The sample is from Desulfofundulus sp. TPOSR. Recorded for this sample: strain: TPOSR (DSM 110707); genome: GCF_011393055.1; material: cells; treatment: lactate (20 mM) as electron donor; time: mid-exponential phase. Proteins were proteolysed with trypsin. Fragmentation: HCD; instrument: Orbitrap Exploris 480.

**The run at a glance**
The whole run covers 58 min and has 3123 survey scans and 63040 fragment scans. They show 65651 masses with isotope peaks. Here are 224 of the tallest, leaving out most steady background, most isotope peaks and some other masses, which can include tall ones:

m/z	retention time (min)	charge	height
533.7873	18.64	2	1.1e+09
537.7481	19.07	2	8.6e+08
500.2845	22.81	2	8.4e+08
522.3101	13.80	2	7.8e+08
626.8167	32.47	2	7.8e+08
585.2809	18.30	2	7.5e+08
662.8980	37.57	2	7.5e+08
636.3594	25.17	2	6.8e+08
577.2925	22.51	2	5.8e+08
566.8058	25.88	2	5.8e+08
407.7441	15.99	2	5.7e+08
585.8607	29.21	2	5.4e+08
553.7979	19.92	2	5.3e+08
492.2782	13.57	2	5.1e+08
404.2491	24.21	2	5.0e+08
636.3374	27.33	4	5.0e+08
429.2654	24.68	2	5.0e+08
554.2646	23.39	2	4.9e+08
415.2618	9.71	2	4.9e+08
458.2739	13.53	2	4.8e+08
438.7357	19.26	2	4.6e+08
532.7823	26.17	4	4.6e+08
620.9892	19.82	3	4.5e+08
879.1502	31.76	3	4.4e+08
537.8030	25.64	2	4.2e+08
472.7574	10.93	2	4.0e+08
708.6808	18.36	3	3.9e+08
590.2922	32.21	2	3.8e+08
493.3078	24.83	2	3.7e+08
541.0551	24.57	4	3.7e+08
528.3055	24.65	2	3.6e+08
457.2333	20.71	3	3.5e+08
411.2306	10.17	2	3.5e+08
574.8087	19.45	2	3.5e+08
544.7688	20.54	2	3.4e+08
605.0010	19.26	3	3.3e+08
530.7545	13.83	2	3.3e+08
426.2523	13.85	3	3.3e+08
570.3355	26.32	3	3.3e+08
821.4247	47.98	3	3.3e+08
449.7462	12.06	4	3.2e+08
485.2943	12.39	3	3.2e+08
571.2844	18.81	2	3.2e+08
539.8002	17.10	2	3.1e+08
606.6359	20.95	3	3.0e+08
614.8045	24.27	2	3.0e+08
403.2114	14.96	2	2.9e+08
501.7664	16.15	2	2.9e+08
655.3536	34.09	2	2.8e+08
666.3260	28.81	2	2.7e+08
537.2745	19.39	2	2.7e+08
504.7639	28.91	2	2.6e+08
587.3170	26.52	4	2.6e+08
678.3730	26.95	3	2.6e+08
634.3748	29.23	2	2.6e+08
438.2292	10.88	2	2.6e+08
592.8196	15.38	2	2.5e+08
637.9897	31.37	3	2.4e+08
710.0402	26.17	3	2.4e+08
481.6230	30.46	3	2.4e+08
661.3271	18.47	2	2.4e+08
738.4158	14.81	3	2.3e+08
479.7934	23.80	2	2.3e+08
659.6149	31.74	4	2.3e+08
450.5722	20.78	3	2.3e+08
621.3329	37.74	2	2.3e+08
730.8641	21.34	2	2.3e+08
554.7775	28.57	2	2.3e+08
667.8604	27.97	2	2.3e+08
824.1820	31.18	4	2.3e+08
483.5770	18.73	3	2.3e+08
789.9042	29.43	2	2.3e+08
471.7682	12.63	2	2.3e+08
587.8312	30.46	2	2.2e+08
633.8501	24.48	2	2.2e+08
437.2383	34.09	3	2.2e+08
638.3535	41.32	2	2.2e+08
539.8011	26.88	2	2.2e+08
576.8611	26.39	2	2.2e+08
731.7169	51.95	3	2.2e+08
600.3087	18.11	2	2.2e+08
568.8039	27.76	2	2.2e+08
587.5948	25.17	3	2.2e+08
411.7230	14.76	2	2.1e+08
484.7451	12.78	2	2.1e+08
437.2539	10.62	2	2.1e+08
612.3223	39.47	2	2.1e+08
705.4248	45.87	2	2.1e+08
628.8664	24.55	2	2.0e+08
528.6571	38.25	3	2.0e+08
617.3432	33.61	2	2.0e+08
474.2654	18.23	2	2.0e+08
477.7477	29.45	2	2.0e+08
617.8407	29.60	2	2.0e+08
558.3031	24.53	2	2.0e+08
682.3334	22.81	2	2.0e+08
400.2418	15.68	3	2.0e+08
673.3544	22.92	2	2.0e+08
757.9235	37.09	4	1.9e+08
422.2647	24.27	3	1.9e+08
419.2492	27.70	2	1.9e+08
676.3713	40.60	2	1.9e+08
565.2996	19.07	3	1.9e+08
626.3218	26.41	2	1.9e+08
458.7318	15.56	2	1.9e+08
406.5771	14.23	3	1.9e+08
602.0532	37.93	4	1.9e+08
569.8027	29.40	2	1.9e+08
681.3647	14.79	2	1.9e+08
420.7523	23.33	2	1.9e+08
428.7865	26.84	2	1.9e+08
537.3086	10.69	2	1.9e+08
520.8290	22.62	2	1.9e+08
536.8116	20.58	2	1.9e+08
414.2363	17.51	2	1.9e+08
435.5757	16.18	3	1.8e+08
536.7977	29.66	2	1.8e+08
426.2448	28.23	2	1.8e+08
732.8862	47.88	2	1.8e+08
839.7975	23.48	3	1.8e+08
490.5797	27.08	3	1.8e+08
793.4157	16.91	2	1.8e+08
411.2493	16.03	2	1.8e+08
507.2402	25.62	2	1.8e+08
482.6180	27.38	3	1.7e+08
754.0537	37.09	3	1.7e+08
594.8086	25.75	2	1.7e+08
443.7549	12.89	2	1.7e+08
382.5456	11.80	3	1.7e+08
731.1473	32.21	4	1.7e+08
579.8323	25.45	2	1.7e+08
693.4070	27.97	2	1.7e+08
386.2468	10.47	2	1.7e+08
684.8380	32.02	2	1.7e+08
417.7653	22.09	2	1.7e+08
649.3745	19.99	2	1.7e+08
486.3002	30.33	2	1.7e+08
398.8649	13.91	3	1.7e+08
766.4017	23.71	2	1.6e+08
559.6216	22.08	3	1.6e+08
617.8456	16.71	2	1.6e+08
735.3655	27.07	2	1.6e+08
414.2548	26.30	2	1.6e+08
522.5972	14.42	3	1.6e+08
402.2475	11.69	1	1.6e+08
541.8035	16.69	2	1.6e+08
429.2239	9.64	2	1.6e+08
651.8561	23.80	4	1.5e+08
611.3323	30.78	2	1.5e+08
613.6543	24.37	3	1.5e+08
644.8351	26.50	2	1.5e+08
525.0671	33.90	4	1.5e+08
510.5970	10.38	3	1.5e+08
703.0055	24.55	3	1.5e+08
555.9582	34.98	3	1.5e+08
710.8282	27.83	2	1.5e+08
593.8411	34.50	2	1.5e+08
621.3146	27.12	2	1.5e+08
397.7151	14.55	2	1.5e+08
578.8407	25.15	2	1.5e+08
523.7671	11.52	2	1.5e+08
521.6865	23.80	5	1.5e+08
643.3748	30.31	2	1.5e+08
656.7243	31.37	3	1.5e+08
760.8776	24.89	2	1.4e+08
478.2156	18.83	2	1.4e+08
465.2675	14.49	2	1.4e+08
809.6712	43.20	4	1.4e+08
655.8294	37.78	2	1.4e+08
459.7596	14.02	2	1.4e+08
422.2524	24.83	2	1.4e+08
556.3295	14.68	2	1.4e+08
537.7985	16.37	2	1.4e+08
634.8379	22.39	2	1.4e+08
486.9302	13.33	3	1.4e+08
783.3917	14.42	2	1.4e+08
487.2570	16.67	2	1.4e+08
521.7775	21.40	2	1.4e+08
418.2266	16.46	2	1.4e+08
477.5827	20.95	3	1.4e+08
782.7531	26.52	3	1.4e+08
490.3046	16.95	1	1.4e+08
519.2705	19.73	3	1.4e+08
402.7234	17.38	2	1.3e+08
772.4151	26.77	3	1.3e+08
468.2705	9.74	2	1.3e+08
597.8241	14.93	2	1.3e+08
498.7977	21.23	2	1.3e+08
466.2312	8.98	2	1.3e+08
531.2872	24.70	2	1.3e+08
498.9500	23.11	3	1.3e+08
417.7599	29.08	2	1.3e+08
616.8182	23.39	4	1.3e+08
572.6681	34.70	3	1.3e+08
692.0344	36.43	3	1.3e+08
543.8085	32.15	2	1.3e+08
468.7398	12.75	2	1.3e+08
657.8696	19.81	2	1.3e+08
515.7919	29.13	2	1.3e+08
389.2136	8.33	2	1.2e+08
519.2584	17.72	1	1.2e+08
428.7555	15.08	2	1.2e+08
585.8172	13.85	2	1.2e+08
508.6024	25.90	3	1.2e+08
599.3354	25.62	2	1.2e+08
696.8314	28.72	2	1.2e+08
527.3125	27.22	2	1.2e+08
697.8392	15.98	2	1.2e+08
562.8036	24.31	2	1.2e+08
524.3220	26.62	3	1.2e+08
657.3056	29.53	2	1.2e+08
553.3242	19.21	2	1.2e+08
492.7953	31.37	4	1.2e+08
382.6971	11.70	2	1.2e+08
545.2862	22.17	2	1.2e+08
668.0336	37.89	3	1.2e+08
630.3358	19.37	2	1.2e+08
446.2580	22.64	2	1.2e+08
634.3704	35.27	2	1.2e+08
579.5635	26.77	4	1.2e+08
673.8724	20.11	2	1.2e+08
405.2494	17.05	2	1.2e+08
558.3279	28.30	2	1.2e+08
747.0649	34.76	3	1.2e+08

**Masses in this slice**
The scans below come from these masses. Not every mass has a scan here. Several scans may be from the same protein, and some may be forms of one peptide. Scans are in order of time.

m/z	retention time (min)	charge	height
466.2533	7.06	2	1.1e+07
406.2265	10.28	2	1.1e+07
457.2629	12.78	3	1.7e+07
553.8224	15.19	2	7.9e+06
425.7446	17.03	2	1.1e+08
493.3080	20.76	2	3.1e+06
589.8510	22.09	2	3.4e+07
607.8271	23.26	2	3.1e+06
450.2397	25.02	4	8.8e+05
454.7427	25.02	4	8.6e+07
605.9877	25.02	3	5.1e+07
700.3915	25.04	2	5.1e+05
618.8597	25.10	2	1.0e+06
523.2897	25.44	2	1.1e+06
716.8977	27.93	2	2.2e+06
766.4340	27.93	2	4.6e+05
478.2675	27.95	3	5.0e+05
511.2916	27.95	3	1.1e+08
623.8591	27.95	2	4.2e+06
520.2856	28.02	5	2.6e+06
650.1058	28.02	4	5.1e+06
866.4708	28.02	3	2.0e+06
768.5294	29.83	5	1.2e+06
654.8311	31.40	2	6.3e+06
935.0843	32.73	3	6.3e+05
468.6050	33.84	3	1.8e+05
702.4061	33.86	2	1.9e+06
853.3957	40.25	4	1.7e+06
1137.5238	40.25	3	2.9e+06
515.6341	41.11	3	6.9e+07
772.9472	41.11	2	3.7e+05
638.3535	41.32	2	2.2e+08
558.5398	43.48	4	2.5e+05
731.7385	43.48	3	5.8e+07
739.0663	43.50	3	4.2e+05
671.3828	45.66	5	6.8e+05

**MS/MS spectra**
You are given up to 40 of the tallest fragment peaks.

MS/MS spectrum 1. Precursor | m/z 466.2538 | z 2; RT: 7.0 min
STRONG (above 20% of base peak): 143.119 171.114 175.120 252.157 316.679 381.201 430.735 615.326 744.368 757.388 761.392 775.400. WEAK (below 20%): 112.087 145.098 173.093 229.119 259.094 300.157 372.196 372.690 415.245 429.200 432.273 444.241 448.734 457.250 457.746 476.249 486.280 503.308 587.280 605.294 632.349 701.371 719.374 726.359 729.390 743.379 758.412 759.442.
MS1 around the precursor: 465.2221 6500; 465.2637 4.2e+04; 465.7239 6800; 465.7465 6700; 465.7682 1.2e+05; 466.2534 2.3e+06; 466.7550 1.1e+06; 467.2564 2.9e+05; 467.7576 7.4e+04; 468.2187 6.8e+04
Best match: AVEEATRR (90%)
From: Pyrroline-5-carboxylate reductase (proC, A0A1M6CFV4, Desulfofundulus thermosubterraneus)
Ion assignments:
  112.087 imm. R-NH3
  143.119 a2
  145.098 AT-CO internal
  171.114 b2
  173.093 AT internal
  175.120 y1
  229.119 VE internal
  252.157 y4^2+
  259.094 EE internal
  300.157 b3
  316.679 y5^2+
  372.196 y6-H2O^2+
  372.690 y6-NH3^2+
  381.201 y6^2+
  415.245 y3-NH3
  429.200 b4
  430.735 y7^2+
  432.273 y3
  457.250 precursor-H2O^2+
  486.280 y4-NH3
  503.308 y4
  615.326 y5-NH3
  632.349 y5
  729.390 a7
  743.379 y6-H2O
  744.368 y6-NH3
  757.388 b7
  761.392 y6

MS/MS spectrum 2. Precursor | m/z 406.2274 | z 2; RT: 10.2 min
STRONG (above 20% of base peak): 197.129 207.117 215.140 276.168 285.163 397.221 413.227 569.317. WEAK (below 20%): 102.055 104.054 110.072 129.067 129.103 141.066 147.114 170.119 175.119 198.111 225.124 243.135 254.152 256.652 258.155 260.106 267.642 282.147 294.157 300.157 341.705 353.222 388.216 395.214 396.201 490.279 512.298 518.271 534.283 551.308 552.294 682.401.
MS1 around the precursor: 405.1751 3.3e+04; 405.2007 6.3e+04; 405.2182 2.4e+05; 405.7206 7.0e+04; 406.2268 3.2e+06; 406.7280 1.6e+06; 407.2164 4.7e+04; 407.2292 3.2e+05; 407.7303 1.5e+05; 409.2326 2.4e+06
Best match: ELGVHTR (99%)
From: Pyrroline-5-carboxylate reductase (proC, A0A1M6CFV4, Desulfofundulus thermosubterraneus)
Ion assignments:
  102.055 a1
  110.072 imm. H
  175.119 y1
  215.140 a2
  225.124 b2-H2O
  243.135 b2
  256.652 y4^2+
  258.155 y2-H2O
  276.168 y2
  282.147 b3-H2O
  285.163 y5^2+
  294.157 GVH internal
  300.157 b3
  341.705 y6^2+
  395.214 y3-H2O
  396.201 y3-NH3
  397.221 precursor-H2O^2+
  413.227 y3
  512.298 y4
  518.271 b5-H2O
  551.308 y5-H2O
  552.294 y5-NH3
  569.317 y5
  682.401 y6

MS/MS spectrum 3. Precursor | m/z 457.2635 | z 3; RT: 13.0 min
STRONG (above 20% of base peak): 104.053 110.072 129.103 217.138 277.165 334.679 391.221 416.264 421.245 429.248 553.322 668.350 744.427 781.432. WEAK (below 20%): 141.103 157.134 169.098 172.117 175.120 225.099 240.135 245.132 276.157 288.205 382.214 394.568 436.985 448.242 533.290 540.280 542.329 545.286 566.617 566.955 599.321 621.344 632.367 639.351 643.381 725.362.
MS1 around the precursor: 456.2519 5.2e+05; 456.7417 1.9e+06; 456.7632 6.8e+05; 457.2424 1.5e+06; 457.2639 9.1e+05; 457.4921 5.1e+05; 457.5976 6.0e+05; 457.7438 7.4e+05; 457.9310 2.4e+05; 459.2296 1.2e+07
Best match: TSHITVVVKEKE (90%)
From: Large ribosomal subunit protein uL22 (rplV, A0A1M6G8B6, Desulfofundulus thermosubterraneus)
Ion assignments:
  110.072 imm. H
  276.157 y2
  394.568 y10^3+
  533.290 y4
  540.280 b5
  621.344 b6-H2O
  632.367 y5
  639.351 b6
Probably co-isolated: MLDHQLR (2+, m/z 456.74): y1 175.120, b2 245.132, y2 288.205, y3 416.264, y4 553.322, y5 668.350, y6 781.432

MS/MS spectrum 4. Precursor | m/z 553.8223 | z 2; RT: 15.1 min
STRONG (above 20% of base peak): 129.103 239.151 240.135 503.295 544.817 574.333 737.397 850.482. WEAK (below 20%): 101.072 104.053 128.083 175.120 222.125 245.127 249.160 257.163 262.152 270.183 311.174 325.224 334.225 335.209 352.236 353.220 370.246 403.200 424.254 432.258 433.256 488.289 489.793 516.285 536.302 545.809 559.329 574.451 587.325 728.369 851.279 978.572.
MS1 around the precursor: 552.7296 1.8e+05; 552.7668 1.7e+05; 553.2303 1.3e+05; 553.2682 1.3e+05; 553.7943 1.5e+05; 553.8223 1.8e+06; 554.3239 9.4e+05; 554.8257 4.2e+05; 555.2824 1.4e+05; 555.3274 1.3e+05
Best match: QKLYAAGISR (99%)
From: Small ribosomal subunit protein uS3 (rpsC, A0A1M6G884, Desulfofundulus thermosubterraneus)
Ion assignments:
  101.072 a1
  175.120 y1
  239.151 b2-H2O
  240.135 b2-NH3
  245.127 y2-NH3
  257.163 b2
  262.152 y2
  352.236 b3-H2O
  353.220 b3-NH3
  370.246 b3
  432.258 y4
  489.793 y9^2+
  503.295 y5
  516.285 b4-NH3
  544.817 precursor-H2O^2+
  574.333 y6
  587.325 b5-NH3
  737.397 y7
  850.482 y8
  978.572 y9

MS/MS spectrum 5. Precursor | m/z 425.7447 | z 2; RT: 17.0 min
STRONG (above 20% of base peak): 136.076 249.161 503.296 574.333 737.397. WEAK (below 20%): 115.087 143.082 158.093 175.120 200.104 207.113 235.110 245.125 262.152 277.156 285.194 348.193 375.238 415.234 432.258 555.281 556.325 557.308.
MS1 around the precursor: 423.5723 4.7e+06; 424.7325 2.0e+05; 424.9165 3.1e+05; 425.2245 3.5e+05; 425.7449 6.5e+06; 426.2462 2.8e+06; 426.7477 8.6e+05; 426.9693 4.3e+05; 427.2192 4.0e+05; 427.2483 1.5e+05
Against scan 4, the neutral mass is about 256.16 Da lighter. Shared peaks include scan 4's y1, y2, y4, y5, y6 and y7.
Best match: LYAAGISR (99%)
From: Small ribosomal subunit protein uS3 (rpsC, A0A1M6G884, Desulfofundulus thermosubterraneus)
Ion assignments:
  115.087 AA-CO internal
  136.076 imm. Y
  143.082 AA internal
  158.093 y1-NH3
  175.120 y1
  200.104 AAG internal
  207.113 YA-CO internal
  235.110 YA internal
  245.125 y2-NH3
  249.161 a2
  262.152 y2
  277.156 b2
  348.193 b3
  375.238 y3
  415.234 y4-NH3
  432.258 y4
  503.296 y5
  556.325 y6-H2O
  557.308 y6-NH3
  574.333 y6
  737.397 y7

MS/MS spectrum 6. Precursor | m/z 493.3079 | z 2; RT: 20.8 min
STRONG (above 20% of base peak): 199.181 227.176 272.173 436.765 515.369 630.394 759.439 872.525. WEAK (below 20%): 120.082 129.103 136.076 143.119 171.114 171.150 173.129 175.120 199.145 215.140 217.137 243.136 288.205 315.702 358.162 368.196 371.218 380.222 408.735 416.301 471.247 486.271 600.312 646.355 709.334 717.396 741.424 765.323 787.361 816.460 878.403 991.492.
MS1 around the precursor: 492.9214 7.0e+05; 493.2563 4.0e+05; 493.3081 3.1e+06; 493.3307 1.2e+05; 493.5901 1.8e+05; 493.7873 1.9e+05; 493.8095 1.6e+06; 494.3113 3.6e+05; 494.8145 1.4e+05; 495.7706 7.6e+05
Best match: LLEDVKIR (50%) or LLEDVKLR (50%)
From: Small ribosomal subunit protein uS3 (rpsC, A0A1M6G884, Desulfofundulus thermosubterraneus)
Ion assignments under the best match:
  175.120 y1
  199.181 a2
  215.140 LE-CO internal
  227.176 b2
  243.136 LE internal
  288.205 y2
  315.702 y5^2+
  358.162 LED internal
  371.218 y6-H2O^2+
  380.222 y6^2+
  416.301 y3
  436.765 y7^2+
  471.247 b4
  515.369 y4
  630.394 y5
  741.424 y6-H2O
  759.439 y6
  872.525 y7

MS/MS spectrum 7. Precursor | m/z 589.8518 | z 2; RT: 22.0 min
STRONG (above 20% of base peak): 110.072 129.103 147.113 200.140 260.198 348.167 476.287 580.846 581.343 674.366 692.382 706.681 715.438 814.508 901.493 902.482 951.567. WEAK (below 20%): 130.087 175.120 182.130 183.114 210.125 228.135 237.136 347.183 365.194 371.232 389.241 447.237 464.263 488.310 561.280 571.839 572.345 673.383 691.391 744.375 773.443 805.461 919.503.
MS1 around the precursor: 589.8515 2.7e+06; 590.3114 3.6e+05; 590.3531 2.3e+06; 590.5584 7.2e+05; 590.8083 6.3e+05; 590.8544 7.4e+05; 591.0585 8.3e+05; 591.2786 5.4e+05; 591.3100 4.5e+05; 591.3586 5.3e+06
Best match: QVHVNIVEIK (99%)
From: Small ribosomal subunit protein uS3 (rpsC, A0A1M6G884, Desulfofundulus thermosubterraneus)
Ion assignments:
  110.072 imm. H
  129.103 y1-H2O
  130.087 y1-NH3
  147.113 y1
  200.140 a2
  210.125 b2-H2O
  228.135 b2
  237.136 VH internal
  260.198 y2
  347.183 b3-H2O
  348.167 b3-NH3
  365.194 b3
  371.232 y3-H2O
  389.241 y3
  447.237 b4-NH3
  464.263 b4
  476.287 y8^2+
  488.310 y4
  561.280 b5-NH3
  580.846 precursor-H2O^2+
  581.343 precursor-NH3^2+
  673.383 b6-H2O
  674.366 b6-NH3
  691.391 b6
  715.438 y6
  814.508 y7
  901.493 b8-H2O
  902.482 b8-NH3
  919.503 b8
  951.567 y8

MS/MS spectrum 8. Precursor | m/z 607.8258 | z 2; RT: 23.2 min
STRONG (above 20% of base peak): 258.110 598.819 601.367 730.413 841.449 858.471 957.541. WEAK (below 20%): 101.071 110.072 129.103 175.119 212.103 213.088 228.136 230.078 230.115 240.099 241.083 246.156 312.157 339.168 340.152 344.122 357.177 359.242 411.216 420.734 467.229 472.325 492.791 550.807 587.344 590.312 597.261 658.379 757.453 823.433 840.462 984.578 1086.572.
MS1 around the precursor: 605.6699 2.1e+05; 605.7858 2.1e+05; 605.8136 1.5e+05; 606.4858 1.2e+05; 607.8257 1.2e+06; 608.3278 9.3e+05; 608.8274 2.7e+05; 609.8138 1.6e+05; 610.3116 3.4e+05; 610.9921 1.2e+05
Best match: QEVQEELLAR (99%)
From: DNA-binding transcriptional regulator, FrmR family (SAMN02745219_00597, A0A1M6C5K6, Desulfofundulus thermosubterraneus)
Ion assignments:
  101.071 a1
  175.119 y1
  228.136 VQ internal
  230.115 a2
  240.099 b2-H2O
  241.083 b2-NH3
  246.156 y2
  258.110 b2
  339.168 b3-H2O
  340.152 b3-NH3
  357.177 b3
  359.242 y3
  420.734 y7-H2O^2+
  467.229 b4-H2O
  472.325 y4
  598.819 precursor-H2O^2+
  601.367 y5
  730.413 y6
  840.462 y7-H2O
  841.449 y7-NH3
  858.471 y7
  957.541 y8
  1086.572 y9

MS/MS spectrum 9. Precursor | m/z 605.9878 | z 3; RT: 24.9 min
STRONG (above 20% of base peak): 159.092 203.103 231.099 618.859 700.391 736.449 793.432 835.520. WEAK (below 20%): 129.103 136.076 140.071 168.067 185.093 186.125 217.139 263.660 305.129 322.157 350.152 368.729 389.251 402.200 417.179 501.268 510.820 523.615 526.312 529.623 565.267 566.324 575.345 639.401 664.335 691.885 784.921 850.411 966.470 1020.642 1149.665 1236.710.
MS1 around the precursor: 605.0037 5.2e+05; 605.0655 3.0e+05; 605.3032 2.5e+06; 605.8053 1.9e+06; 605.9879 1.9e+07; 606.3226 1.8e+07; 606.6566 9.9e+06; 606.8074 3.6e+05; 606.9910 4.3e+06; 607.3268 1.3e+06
Best match: TEWYSEGKVPLHTLR (99%)
From: Small ribosomal subunit protein uS3 (rpsC, A0A1M6G884, Desulfofundulus thermosubterraneus)
Ion assignments:
  136.076 imm. Y
  159.092 imm. W
  186.125 y3-H2O^2+
  203.103 a2
  231.099 b2
  263.660 y4^2+
  322.157 WY-CO internal
  350.152 WY internal
  368.729 y6^2+
  389.251 y3
  402.200 SEGK internal
  417.179 b3
  510.820 y9^2+
  526.312 y4
  575.345 y10^2+
  618.859 y11^2+
  639.401 y5
  691.885 y12-NH3^2+
  700.391 y12^2+
  736.449 y6
  784.921 y13-NH3^2+
  793.432 y13^2+
  835.520 y7
  1020.642 y9
  1236.710 y11

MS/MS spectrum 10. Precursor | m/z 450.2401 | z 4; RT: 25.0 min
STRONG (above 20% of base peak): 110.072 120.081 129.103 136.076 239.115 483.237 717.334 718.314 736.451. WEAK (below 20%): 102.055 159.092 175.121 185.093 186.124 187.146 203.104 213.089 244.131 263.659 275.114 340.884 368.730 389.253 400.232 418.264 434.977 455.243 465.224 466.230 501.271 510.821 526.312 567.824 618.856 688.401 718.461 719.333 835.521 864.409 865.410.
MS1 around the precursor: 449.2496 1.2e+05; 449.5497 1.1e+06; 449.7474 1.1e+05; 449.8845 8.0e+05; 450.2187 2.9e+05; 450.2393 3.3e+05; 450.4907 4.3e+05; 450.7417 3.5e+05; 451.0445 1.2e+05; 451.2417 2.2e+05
Best match: T[-18.0106]EWYSEGKVPLHTLR (20%) or TE[-18.0106]WYSEGKVPLHTLR (20%) or none of these (60%)
From: Small ribosomal subunit protein uS3 (rpsC, A0A1M6G884, Desulfofundulus thermosubterraneus), if the peptide is right
Ion assignments under the best match:
  102.055 imm. E
  110.072 imm. H
  136.076 imm. Y
  159.092 imm. W
  175.121 y1
  185.093 a2
  186.124 y3-H2O^2+
  213.089 b2
  263.659 y4^2+
  340.884 y9^3+
  368.730 y6^2+
  389.253 y3
  418.264 y7^2+
  510.821 y9^2+
  526.312 y4
  618.856 y11^2+
  736.451 y6
  835.521 y7

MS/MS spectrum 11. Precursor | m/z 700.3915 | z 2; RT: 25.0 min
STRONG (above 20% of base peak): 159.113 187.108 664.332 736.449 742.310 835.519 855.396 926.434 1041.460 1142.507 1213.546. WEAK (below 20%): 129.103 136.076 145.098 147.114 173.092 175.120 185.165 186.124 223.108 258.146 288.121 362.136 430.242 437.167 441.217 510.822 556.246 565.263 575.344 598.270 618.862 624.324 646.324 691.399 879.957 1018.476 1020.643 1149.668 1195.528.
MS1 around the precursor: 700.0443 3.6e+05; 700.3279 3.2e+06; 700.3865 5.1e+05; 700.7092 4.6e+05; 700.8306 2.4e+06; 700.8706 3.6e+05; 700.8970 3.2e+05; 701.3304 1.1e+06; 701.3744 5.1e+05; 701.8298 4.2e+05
Relative to scan 9, this peptide measures about 416.17 Da lighter. The peaks in common include that scan's y6, y7, y9, y9^2+, y10^2+ and y11^2+.
Best match: YSEGKVPLHTLR (99%)
From: Small ribosomal subunit protein uS3 (rpsC, A0A1M6G884, Desulfofundulus thermosubterraneus)
Ion assignments:
  136.076 imm. Y
  175.120 y1
  223.108 a2
  362.136 b3-H2O
  437.167 b4
  510.822 y9^2+
  565.263 b5
  575.344 y10^2+
  618.862 y11^2+
  646.324 b6-H2O
  664.332 b6
  736.449 y6
  835.519 y7
  1020.643 y9
  1149.668 y10

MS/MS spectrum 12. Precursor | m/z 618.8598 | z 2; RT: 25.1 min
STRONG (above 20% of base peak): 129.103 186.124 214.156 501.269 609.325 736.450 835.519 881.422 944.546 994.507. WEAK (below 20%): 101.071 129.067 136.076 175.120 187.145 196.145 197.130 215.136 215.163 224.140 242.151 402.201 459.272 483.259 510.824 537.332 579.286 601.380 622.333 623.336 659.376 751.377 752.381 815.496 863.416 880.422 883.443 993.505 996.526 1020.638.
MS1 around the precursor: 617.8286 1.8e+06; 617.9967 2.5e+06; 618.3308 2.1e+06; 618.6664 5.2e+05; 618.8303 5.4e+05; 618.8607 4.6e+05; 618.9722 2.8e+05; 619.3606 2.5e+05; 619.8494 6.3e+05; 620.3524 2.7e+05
Against scan 11, this peptide measures about 163.06 Da lighter. The peaks in common include scan 11's y1, y6, y7, y9 and y9^2+. Moved by the same mass: scan 11's b5 to 402.201 (b4 here), b6 to 501.269 (b5 here).
Best match: SEGKVPLHTLR (80%) or none of these (20%)
From: Small ribosomal subunit protein uS3 (rpsC, A0A1M6G884, Desulfofundulus thermosubterraneus), if the peptide is right
Ion assignments:
  175.120 y1
  402.201 b4
  483.259 b5-H2O
  501.269 b5
  510.824 y9^2+
  736.450 y6
  835.519 y7
  1020.638 y9

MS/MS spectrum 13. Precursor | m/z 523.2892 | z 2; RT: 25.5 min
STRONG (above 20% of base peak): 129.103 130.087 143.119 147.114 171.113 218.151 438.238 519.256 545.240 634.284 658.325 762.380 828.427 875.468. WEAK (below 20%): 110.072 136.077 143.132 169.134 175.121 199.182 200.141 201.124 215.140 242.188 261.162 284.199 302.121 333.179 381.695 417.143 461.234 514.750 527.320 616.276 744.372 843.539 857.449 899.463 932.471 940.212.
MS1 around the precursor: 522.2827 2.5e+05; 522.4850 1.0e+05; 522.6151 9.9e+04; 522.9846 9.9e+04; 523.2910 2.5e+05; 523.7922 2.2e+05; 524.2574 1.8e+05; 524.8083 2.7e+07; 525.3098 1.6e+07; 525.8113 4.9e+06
Best match: GIIKDWDAK (99%)
From: Small ribosomal subunit protein uS3 (rpsC, A0A1M6G884, Desulfofundulus thermosubterraneus)
Ion assignments:
  129.103 y1-H2O
  130.087 y1-NH3
  143.119 a2
  147.114 y1
  171.113 b2
  200.141 y2-H2O
  201.124 y2-NH3
  218.151 y2
  242.188 IK internal
  284.199 b3
  333.179 y3
  381.695 y6^2+
  417.143 DWD internal
  438.238 y7^2+
  519.256 y4
  527.320 b5
  545.240 KDWD internal
  616.276 y5-H2O
  634.284 y5
  744.372 y6-H2O
  762.380 y6
  828.427 b7
  857.449 y7-H2O
  875.468 y7
  899.463 b8

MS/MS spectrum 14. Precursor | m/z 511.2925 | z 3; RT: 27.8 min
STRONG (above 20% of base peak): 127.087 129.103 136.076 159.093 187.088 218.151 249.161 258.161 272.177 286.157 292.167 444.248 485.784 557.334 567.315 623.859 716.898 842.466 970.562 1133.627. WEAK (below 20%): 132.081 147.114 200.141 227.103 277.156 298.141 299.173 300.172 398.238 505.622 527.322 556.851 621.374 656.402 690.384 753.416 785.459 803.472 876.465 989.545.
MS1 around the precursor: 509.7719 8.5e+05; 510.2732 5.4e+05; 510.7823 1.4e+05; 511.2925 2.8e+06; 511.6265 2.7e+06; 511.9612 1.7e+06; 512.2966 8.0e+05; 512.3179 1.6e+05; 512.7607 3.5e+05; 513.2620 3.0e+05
Best match: VWIYKGEVLPEAK (99%)
From: Small ribosomal subunit protein uS3 (rpsC, A0A1M6G884, Desulfofundulus thermosubterraneus)
Ion assignments:
  129.103 y1-H2O
  136.076 imm. Y
  147.114 y1
  159.093 imm. W
  200.141 y2-H2O
  218.151 y2
  227.103 PE internal
  249.161 IY-CO internal
  258.161 a2
  272.177 WI-CO internal
  277.156 IY internal
  286.157 b2
  292.167 YK internal
  298.141 PEA internal
  300.172 WI internal
  444.248 y4
  485.784 y9^2+
  557.334 y5
  567.315 y10^2+
  623.859 y11^2+
  656.402 y6
  716.898 y12^2+
  842.466 y8
  876.465 b7
  970.562 y9
  1133.627 y10

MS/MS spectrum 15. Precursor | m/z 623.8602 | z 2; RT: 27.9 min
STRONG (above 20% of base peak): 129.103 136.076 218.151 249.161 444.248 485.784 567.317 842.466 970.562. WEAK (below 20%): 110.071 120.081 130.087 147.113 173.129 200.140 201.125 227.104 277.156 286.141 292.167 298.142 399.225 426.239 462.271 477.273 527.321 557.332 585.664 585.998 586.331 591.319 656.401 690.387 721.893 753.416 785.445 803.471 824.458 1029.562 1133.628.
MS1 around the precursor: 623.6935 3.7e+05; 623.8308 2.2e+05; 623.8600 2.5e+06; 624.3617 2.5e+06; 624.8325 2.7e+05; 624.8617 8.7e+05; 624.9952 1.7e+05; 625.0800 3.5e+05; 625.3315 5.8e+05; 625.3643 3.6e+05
Relative to scan 14, the neutral mass is about 285.15 Da lighter. The two peak together, so the shorter may have broken off the longer in the ion source. Shared peaks include that scan's y4, y5, y6, y8, y9, y9^2+, y10 and y10^2+. Shifted by that mass: scan 14's b7 to 591.319 (b5 here).
Best match: IYKGEVLPEAK (99%)
From: Small ribosomal subunit protein uS3 (rpsC, A0A1M6G884, Desulfofundulus thermosubterraneus)
Ion assignments:
  129.103 y1-H2O
  130.087 y1-NH3
  136.076 imm. Y
  147.113 y1
  200.140 y2-H2O
  201.125 y2-NH3
  218.151 y2
  227.104 PE internal
  249.161 a2
  277.156 b2
  286.141 GEV internal
  292.167 YK internal
  298.142 PEA internal
  399.225 GEVL internal
  426.239 y4-H2O
  444.248 y4
  462.271 b4
  477.273 y9-NH3^2+
  485.784 y9^2+
  557.332 y5
  567.317 y10^2+
  591.319 b5
  656.401 y6
  690.387 b6
  785.445 y7
  803.471 b7
  824.458 y8-H2O
  842.466 y8
  970.562 y9
  1029.562 b9
  1133.628 y10

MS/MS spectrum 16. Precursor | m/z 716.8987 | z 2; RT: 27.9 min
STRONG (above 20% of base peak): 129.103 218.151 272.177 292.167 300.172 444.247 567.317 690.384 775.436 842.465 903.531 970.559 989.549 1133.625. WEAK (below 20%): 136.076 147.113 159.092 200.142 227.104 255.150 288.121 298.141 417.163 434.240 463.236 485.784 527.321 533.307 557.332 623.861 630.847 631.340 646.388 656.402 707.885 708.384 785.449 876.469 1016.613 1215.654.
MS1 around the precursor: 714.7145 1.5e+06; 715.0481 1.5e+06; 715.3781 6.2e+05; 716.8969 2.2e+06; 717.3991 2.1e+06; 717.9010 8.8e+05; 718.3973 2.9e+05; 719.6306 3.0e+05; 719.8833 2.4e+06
Relative to scan 14, the neutral mass is about 99.07 Da lighter. The two peak together, so the shorter may have broken off the longer in the ion source. Shared peaks include scan 14's y5, y6, y8, y9, y9^2+, y10, y10^2+ and y11^2+.
Best match: WIYKGEVLPEAK (99%)
From: Small ribosomal subunit protein uS3 (rpsC, A0A1M6G884, Desulfofundulus thermosubterraneus)
Ion assignments:
  129.103 y1-H2O
  136.076 imm. Y
  147.113 y1
  159.092 imm. W
  200.142 y2-H2O
  218.151 y2
  227.104 PE internal
  272.177 a2
  292.167 YK internal
  298.141 PEA internal
  300.172 b2
  444.247 y4
  463.236 b3
  485.784 y9^2+
  557.332 y5
  567.317 y10^2+
  623.861 y11^2+
  656.402 y6
  708.384 precursor-NH3^2+
  785.449 y7
  842.465 y8
  876.469 b7
  970.559 y9
  989.549 b8
  1133.625 y10
  1215.654 b10

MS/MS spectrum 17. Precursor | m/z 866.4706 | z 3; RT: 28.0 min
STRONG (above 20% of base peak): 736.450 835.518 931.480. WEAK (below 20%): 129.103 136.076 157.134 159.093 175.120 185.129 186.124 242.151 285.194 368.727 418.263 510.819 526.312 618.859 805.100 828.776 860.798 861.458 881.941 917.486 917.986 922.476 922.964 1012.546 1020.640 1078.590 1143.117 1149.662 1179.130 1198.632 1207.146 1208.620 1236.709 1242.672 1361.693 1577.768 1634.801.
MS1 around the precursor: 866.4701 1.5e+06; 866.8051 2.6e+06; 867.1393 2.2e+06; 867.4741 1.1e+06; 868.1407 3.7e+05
Against scan 9, this peptide measures about 781.45 Da heavier. Recurring here: that scan's y4, y6, y6^2+, y7, y9, y9^2+, y11 and y11^2+. Shifted by that mass: that scan's b2 to 1012.546 (b10 here), b3 to 1198.632 (b11 here).
Best match: LAGAEIARTEWYSEGKVPLHTLR (99%)
From: Small ribosomal subunit protein uS3 (rpsC, A0A1M6G884, Desulfofundulus thermosubterraneus)
Ion assignments:
  136.076 imm. Y
  157.134 a2
  159.093 imm. W
  175.120 y1
  185.129 b2
  186.124 y3-H2O^2+
  242.151 b3
  285.194 GKV internal
  368.727 y6^2+
  418.263 y7^2+
  510.819 y9^2+
  526.312 y4
  618.859 y11^2+
  736.450 y6
  805.100 y21^3+
  828.776 y22^3+
  835.518 y7
  860.798 precursor-NH3^3+
  881.941 b16^2+
  922.476 b17-H2O^2+
  922.964 b17-NH3^2+
  931.480 b17^2+
  1012.546 b10
  1020.640 y9
  1078.590 y18^2+
  1143.117 y19^2+
  1198.632 b11
  1207.146 y21^2+
  1236.709 y11
  1361.693 b12
  1577.768 b14
  1634.801 b15

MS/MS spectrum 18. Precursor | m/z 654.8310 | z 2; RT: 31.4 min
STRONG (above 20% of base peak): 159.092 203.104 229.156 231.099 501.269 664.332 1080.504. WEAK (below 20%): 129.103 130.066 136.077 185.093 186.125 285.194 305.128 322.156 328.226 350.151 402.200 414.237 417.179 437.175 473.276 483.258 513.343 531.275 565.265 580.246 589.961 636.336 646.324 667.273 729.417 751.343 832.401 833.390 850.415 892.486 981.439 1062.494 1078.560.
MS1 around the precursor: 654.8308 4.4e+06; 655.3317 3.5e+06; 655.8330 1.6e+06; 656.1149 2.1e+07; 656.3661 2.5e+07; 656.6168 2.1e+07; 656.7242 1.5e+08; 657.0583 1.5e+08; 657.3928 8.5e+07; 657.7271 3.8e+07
Relative to scan 9, this peptide measures about 507.29 Da lighter. Shared peaks include scan 9's b2 and b3. Moved by the same mass: that scan's y6 to 229.156 (y2 here), y7 to 328.226 (y3 here), y9 to 513.343 (y5 here), y11 to 729.417 (y7 here).
Best match: TEWYSEGKVPL (99%)
From: Small ribosomal subunit protein uS3 (rpsC, A0A1M6G884, Desulfofundulus thermosubterraneus)
Ion assignments:
  136.077 imm. Y
  159.092 imm. W
  186.125 GK internal
  203.104 a2
  229.156 y2
  231.099 b2
  285.194 GKV internal
  322.156 WY-CO internal
  328.226 y3
  350.151 WY internal
  402.200 SEGK internal
  414.237 EGKV internal
  417.179 b3
  513.343 y5
  531.275 y9-NH3^2+
  580.246 b4
  646.324 precursor-NH3^2+
  667.273 b5
  729.417 y7
  892.486 y8
  981.439 b8
  1062.494 b9-H2O
  1078.560 y9
  1080.504 b9

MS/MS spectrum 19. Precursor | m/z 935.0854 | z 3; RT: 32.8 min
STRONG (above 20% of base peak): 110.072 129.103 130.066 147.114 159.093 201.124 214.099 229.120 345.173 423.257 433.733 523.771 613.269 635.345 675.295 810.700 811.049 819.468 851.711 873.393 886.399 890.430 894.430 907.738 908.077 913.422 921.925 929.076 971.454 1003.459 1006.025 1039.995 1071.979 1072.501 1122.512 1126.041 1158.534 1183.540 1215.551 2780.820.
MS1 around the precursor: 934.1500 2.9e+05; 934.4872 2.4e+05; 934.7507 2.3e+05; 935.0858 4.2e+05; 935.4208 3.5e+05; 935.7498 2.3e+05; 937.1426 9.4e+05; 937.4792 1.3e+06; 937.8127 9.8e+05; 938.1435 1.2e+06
Best match: unknown

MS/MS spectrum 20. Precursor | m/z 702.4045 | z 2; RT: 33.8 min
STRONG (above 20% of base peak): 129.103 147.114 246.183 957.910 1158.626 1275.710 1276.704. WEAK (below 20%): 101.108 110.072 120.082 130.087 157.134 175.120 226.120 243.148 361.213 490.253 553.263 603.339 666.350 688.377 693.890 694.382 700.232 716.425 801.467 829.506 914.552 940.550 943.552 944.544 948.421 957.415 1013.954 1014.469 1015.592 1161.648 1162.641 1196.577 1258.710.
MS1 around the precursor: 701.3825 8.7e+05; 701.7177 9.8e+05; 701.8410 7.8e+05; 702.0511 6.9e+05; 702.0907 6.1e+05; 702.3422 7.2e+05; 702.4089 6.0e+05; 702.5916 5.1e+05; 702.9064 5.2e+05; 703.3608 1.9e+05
Best match: KNFANLLLEDVK (99%)
From: Small ribosomal subunit protein uS3 (rpsC, A0A1M6G884, Desulfofundulus thermosubterraneus)
Ion assignments:
  101.108 a1
  120.082 imm. F
  129.103 y1-H2O
  130.087 y1-NH3
  147.114 y1
  226.120 b2-NH3
  243.148 b2
  246.183 y2
  361.213 y3
  490.253 y4
  603.339 y5
  688.377 b6
  693.890 precursor-NH3^2+
  716.425 y6
  801.467 b7
  829.506 y7
  914.552 b8
  943.552 y8
  1158.626 b10
  1161.648 y10
  1275.710 y11
  1276.704 y11 isotope

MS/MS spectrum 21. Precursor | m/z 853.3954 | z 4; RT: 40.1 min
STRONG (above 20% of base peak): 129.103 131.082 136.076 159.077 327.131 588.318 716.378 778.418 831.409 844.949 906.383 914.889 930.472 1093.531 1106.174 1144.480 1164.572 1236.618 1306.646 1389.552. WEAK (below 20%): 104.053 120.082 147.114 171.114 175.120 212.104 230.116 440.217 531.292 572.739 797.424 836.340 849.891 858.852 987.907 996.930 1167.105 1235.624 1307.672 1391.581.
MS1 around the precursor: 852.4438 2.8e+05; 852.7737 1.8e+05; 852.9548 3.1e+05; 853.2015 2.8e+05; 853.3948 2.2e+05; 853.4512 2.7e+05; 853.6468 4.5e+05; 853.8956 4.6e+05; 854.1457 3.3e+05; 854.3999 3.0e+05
Best match: SAAANAEHNYDMNPDNLYIAAAYVDQGPTWK (99%)
From: Large ribosomal subunit protein uL22 (rplV, A0A1M6G8B6, Desulfofundulus thermosubterraneus)
Ion assignments:
  104.053 imm. M
  129.103 y1-H2O
  131.082 a2
  136.076 imm. Y
  147.114 y1
  159.077 b2
  212.104 b3-H2O
  230.116 b3
  327.131 NPD internal
  440.217 PDNL internal
  531.292 y4
  572.739 b11^2+
  588.318 y5
  716.378 y6
  831.409 y7
  906.383 b17-NH3^2+
  914.889 b17^2+
  930.472 y8
  987.907 b18-NH3^2+
  1093.531 y9
  1144.480 b11
  1164.572 y10
  1235.624 y11
  1236.618 y11 isotope
  1306.646 y12
  1389.552 b13

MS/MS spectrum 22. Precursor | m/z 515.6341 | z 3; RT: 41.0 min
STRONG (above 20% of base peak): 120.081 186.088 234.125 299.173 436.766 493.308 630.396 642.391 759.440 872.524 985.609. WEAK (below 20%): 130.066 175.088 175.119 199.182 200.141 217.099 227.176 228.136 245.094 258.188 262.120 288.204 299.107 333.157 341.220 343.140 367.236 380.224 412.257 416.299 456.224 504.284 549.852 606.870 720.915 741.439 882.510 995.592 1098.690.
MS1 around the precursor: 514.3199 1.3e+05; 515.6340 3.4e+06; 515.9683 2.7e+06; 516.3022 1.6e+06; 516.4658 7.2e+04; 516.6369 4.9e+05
Best match: NFANLLLEDVKIR (99%)
From: Small ribosomal subunit protein uS3 (rpsC, A0A1M6G884, Desulfofundulus thermosubterraneus)
Ion assignments:
  120.081 imm. F
  175.119 y1
  186.088 AN internal
  199.182 LL-CO internal
  200.141 y3-NH3^2+
  227.176 LL internal
  228.136 NL internal
  234.125 a2
  245.094 b2-NH3
  258.188 y4^2+
  262.120 b2
  288.204 y2
  299.173 ANL internal
  333.157 b3
  341.220 NLL internal
  380.224 y6^2+
  412.257 ANLL internal
  416.299 y3
  436.766 y7^2+
  493.308 y8^2+
  549.852 y9^2+
  606.870 y10^2+
  630.396 y5
  642.391 y11^2+
  759.440 y6
  872.524 y7
  985.609 y8
  1098.690 y9

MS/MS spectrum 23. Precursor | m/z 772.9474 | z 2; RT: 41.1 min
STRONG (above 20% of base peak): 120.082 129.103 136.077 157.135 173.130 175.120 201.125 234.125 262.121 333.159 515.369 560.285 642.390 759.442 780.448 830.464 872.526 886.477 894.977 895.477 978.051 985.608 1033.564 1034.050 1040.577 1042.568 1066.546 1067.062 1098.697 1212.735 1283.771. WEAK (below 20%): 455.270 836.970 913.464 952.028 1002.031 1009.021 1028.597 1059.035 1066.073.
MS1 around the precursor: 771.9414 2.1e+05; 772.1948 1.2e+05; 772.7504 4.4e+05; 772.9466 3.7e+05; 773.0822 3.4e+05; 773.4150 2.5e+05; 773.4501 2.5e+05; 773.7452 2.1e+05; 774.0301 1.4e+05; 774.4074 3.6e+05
The same neutral mass as scan 22, in a different charge state and at about the same time. Shared peaks include scan 22's b2, b3, y1, y6, y7, y8, y9 and y11^2+.
Best match: NFANLLLEDVKIR (99%)
From: Small ribosomal subunit protein uS3 (rpsC, A0A1M6G884, Desulfofundulus thermosubterraneus)
Ion assignments:
  120.082 imm. F
  175.120 y1
  234.125 a2
  262.121 b2
  333.159 b3
  515.369 y4
  560.285 b5
  642.390 y11^2+
  759.442 y6
  872.526 y7
  985.608 y8
  1098.697 y9
  1212.735 y10
  1283.771 y11

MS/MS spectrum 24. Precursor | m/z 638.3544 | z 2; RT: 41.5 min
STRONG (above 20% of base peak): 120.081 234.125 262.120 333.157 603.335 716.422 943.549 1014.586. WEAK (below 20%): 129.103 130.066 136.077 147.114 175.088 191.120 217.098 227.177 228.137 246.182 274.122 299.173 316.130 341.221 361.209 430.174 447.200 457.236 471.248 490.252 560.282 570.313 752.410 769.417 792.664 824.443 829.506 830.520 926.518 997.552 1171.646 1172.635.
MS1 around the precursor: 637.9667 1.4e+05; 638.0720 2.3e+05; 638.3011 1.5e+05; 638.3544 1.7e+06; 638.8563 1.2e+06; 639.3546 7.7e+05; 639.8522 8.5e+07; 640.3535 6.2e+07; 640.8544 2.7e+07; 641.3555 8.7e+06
Relative to scan 20, the neutral mass is about 128.10 Da lighter. Shared peaks include that scan's y1, y2, y3, y4, y5, y6, y7 and y8. Moved by the same mass: scan 20's b6 to 560.282 (b5 here).
Best match: NFANLLLEDVK (99%)
From: Small ribosomal subunit protein uS3 (rpsC, A0A1M6G884, Desulfofundulus thermosubterraneus)
Ion assignments:
  120.081 imm. F
  129.103 y1-H2O
  147.114 y1
  227.177 LL internal
  228.137 NL internal
  234.125 a2
  246.182 y2
  262.120 b2
  299.173 ANL internal
  316.130 b3-NH3
  333.157 b3
  341.221 NLL internal
  361.209 y3
  430.174 b4-NH3
  447.200 b4
  471.248 LLED internal
  490.252 y4
  560.282 b5
  603.335 y5
  716.422 y6
  829.506 y7
  926.518 y8-NH3
  943.549 y8
  997.552 y9-NH3
  1014.586 y9

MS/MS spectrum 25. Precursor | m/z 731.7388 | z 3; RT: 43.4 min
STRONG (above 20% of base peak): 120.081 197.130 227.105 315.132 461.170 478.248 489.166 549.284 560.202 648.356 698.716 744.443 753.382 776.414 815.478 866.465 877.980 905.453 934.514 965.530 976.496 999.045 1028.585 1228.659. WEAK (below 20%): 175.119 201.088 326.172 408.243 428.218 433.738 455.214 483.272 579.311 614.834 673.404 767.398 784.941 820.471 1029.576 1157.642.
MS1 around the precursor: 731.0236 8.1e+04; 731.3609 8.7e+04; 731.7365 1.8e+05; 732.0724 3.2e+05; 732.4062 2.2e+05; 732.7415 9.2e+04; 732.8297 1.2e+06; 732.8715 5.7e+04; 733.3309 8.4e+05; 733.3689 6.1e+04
Best match: VPELDAQLVAENVAAQIEKR (98%)
From: Small ribosomal subunit protein uS3 (rpsC, A0A1M6G884, Desulfofundulus thermosubterraneus)
Ion assignments:
  175.119 y1
  197.130 b2
  201.088 AE internal
  227.105 PE internal
  315.132 DAQ internal
  326.172 b3
  408.243 y7^2+
  428.218 LDAQ internal
  455.214 PELD internal
  579.311 y10^2+
  614.834 y11^2+
  673.404 y5
  698.716 y19^3+
  744.443 y6
  753.382 b7
  776.414 y14-NH3^2+
  784.941 y14^2+
  815.478 y7
  820.471 y15^2+
  866.465 b8
  877.980 y16^2+
  934.514 y17^2+
  965.530 b9
  999.045 y18^2+
  1028.585 y9
  1157.642 y10
  1228.659 y11

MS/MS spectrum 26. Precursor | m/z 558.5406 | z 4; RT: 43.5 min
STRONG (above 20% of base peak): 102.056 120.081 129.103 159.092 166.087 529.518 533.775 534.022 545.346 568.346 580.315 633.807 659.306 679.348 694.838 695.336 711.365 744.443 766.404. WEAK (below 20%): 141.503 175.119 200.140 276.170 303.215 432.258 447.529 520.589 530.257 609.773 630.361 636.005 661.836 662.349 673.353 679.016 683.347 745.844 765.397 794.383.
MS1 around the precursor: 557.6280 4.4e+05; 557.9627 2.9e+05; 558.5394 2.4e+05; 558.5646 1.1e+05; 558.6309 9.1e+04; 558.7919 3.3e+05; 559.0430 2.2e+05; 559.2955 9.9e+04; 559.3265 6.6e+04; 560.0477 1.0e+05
Relative to scan 25, this peptide measures about 37.94 Da heavier. Recurring here: scan 25's y1 and y6. Shifted by that mass, divided by the ion's charge: scan 25's y11^2+ to 633.807, y19^3+ to 711.365.
Best match: VPELDAQLVAENVAAQIEKR with a calcium ion in place of two protons (+37.947 Da) (unlocalised) (90%)
From: Small ribosomal subunit protein uS3 (rpsC, A0A1M6G884, Desulfofundulus thermosubterraneus)
Ion assignments:
  102.056 imm. E
  175.119 y1
  303.215 y2
  432.258 y3
  533.775 y19^4+
  534.022 y19^4+ isotope
  545.346 y4
  633.807 y11^2+
  636.005 y17^3+
  679.016 y18^3+
  679.348 y18^3+ isotope
  683.347 y12^2+
  711.365 y19^3+
  744.443 y6

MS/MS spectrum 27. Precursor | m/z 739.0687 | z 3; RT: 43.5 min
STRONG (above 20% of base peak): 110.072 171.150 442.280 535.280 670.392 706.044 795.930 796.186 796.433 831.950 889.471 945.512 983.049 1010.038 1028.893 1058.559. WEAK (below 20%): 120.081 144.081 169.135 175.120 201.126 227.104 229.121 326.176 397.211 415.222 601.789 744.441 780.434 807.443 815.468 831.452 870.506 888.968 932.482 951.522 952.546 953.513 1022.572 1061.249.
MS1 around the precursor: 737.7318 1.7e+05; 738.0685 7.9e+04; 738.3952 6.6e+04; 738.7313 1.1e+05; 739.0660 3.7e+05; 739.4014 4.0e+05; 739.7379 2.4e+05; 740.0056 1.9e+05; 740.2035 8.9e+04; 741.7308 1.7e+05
Best match: VPELDAQLVAENVAAQIEKR plus a sodium ion in place of a proton (+21.982 Da), site not determined (40%) or none of these (60%)
From: Small ribosomal subunit protein uS3 (rpsC, A0A1M6G884, Desulfofundulus thermosubterraneus), if the peptide is right
Ion assignments:
  169.135 a2
  175.120 y1
  326.176 b3
  706.044 y19^3+
  744.441 y6
  795.930 y14^2+
  796.433 y14^2+ isotope
  815.468 y7
  831.452 y15^2+
  831.950 y15^2+ isotope
  888.968 y16^2+
  889.471 y16^2+ isotope
  945.512 y17^2+
  1010.038 y18^2+
  1058.559 y19^2+

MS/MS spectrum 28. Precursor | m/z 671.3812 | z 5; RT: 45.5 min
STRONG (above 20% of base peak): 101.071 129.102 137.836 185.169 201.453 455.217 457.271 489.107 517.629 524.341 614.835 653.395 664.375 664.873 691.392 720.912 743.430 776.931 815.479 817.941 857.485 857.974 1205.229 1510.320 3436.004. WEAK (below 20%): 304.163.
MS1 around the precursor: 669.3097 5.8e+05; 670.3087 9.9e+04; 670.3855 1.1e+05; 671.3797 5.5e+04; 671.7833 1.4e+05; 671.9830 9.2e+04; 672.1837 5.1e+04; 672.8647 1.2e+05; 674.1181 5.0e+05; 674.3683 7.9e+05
Best match: QVHVNIVEIKVPELDAQLVAENVAAQIEKR (60%) or none of these (40%)
From: Small ribosomal subunit protein uS3 (rpsC, A0A1M6G884, Desulfofundulus thermosubterraneus), if the peptide is right
Ion assignments:
  101.071 a1
  455.217 PELD internal
  614.835 y11^2+
  664.375 y12^2+
  664.873 y12^2+ isotope
  691.392 b6
  720.912 y13^2+
  743.430 b13^2+
  815.479 y7
  857.485 b15^2+

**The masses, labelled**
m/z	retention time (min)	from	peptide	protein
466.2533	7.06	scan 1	AVEEATRR	proC
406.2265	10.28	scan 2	ELGVHTR	proC
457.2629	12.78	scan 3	TSHITVVVKEKE	rplV
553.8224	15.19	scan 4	QKLYAAGISR	rpsC
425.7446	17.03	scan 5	LYAAGISR	rpsC
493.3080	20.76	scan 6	LLEDVKIR (I or L uncertain)	rpsC
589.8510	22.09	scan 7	QVHVNIVEIK	rpsC
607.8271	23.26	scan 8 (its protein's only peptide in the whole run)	QEVQEELLAR	DNA-binding transcriptional regulator, FrmR family (A0A1M6C5K6) (rests on one peptide)
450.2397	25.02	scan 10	T[-18.0106]EWYSEGKVPLHTLR (only a guess)	rpsC, if the peptide is right
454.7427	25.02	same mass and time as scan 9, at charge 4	TEWYSEGKVPLHTLR	rpsC
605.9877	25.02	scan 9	TEWYSEGKVPLHTLR	rpsC
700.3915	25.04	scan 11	YSEGKVPLHTLR	rpsC
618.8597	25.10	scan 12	SEGKVPLHTLR (uncertain)	rpsC, if the peptide is right
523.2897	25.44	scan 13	GIIKDWDAK	rpsC
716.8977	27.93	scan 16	WIYKGEVLPEAK	rpsC
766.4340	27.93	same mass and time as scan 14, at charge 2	VWIYKGEVLPEAK	rpsC
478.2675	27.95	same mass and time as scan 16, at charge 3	WIYKGEVLPEAK	rpsC
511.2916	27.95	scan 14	VWIYKGEVLPEAK	rpsC
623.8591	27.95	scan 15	IYKGEVLPEAK	rpsC
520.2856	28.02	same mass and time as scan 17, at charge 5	LAGAEIARTEWYSEGKVPLHTLR	rpsC
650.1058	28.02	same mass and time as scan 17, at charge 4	LAGAEIARTEWYSEGKVPLHTLR	rpsC
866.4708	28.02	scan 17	LAGAEIARTEWYSEGKVPLHTLR	rpsC
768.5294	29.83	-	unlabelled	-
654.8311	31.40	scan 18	TEWYSEGKVPL	rpsC
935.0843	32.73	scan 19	unlabelled	-
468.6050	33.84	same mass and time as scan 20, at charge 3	KNFANLLLEDVK	rpsC
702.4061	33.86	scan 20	KNFANLLLEDVK	rpsC
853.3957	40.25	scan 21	SAAANAEHNYDMNPDNLYIAAAYVDQGPTWK	rplV
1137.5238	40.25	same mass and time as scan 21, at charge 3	SAAANAEHNYDMNPDNLYIAAAYVDQGPTWK	rplV
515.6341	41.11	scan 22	NFANLLLEDVKIR	rpsC
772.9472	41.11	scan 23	NFANLLLEDVKIR	rpsC
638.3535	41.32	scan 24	NFANLLLEDVK	rpsC
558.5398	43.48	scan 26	VPELDAQLVAENVAAQIEKR with a calcium ion in place of two protons (+37.947 Da) (unlocalised)	rpsC
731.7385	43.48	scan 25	VPELDAQLVAENVAAQIEKR	rpsC
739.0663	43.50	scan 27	VPELDAQLVAENVAAQIEKR, carrying a sodium ion in place of a proton (+21.982 Da) at an undetermined site (only a guess)	rpsC, if the peptide is right
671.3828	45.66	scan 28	QVHVNIVEIKVPELDAQLVAENVAAQIEKR (uncertain)	rpsC, if the peptide is right

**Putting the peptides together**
- Scans 1 and 2: 2 peptides of Pyrroline-5-carboxylate reductase (proC, A0A1M6CFV4, Desulfofundulus thermosubterraneus). These scans cover residues 50-56 and 257-264 of its 273 residues.
- Scans 3 and 21: 2 peptides of Large ribosomal subunit protein uL22 (rplV, A0A1M6G8B6, Desulfofundulus thermosubterraneus). These scans cover residues 53-83 and 100-111 of its 111 residues.
- Scans 4, 5, 6, 7, 9, 11, 13, 14, 15, 16, 17, 18, 20, 22, 23, 24, 25 and 26: 16 peptides of Small ribosomal subunit protein uS3 (rpsC, A0A1M6G884, Desulfofundulus thermosubterraneus). These scans cover residues 13-21, 27-40, 45-54, 98-127, 157-179 and 200-212 of its 229 residues. Scans 10, 12, 27 and 28 may belong here too.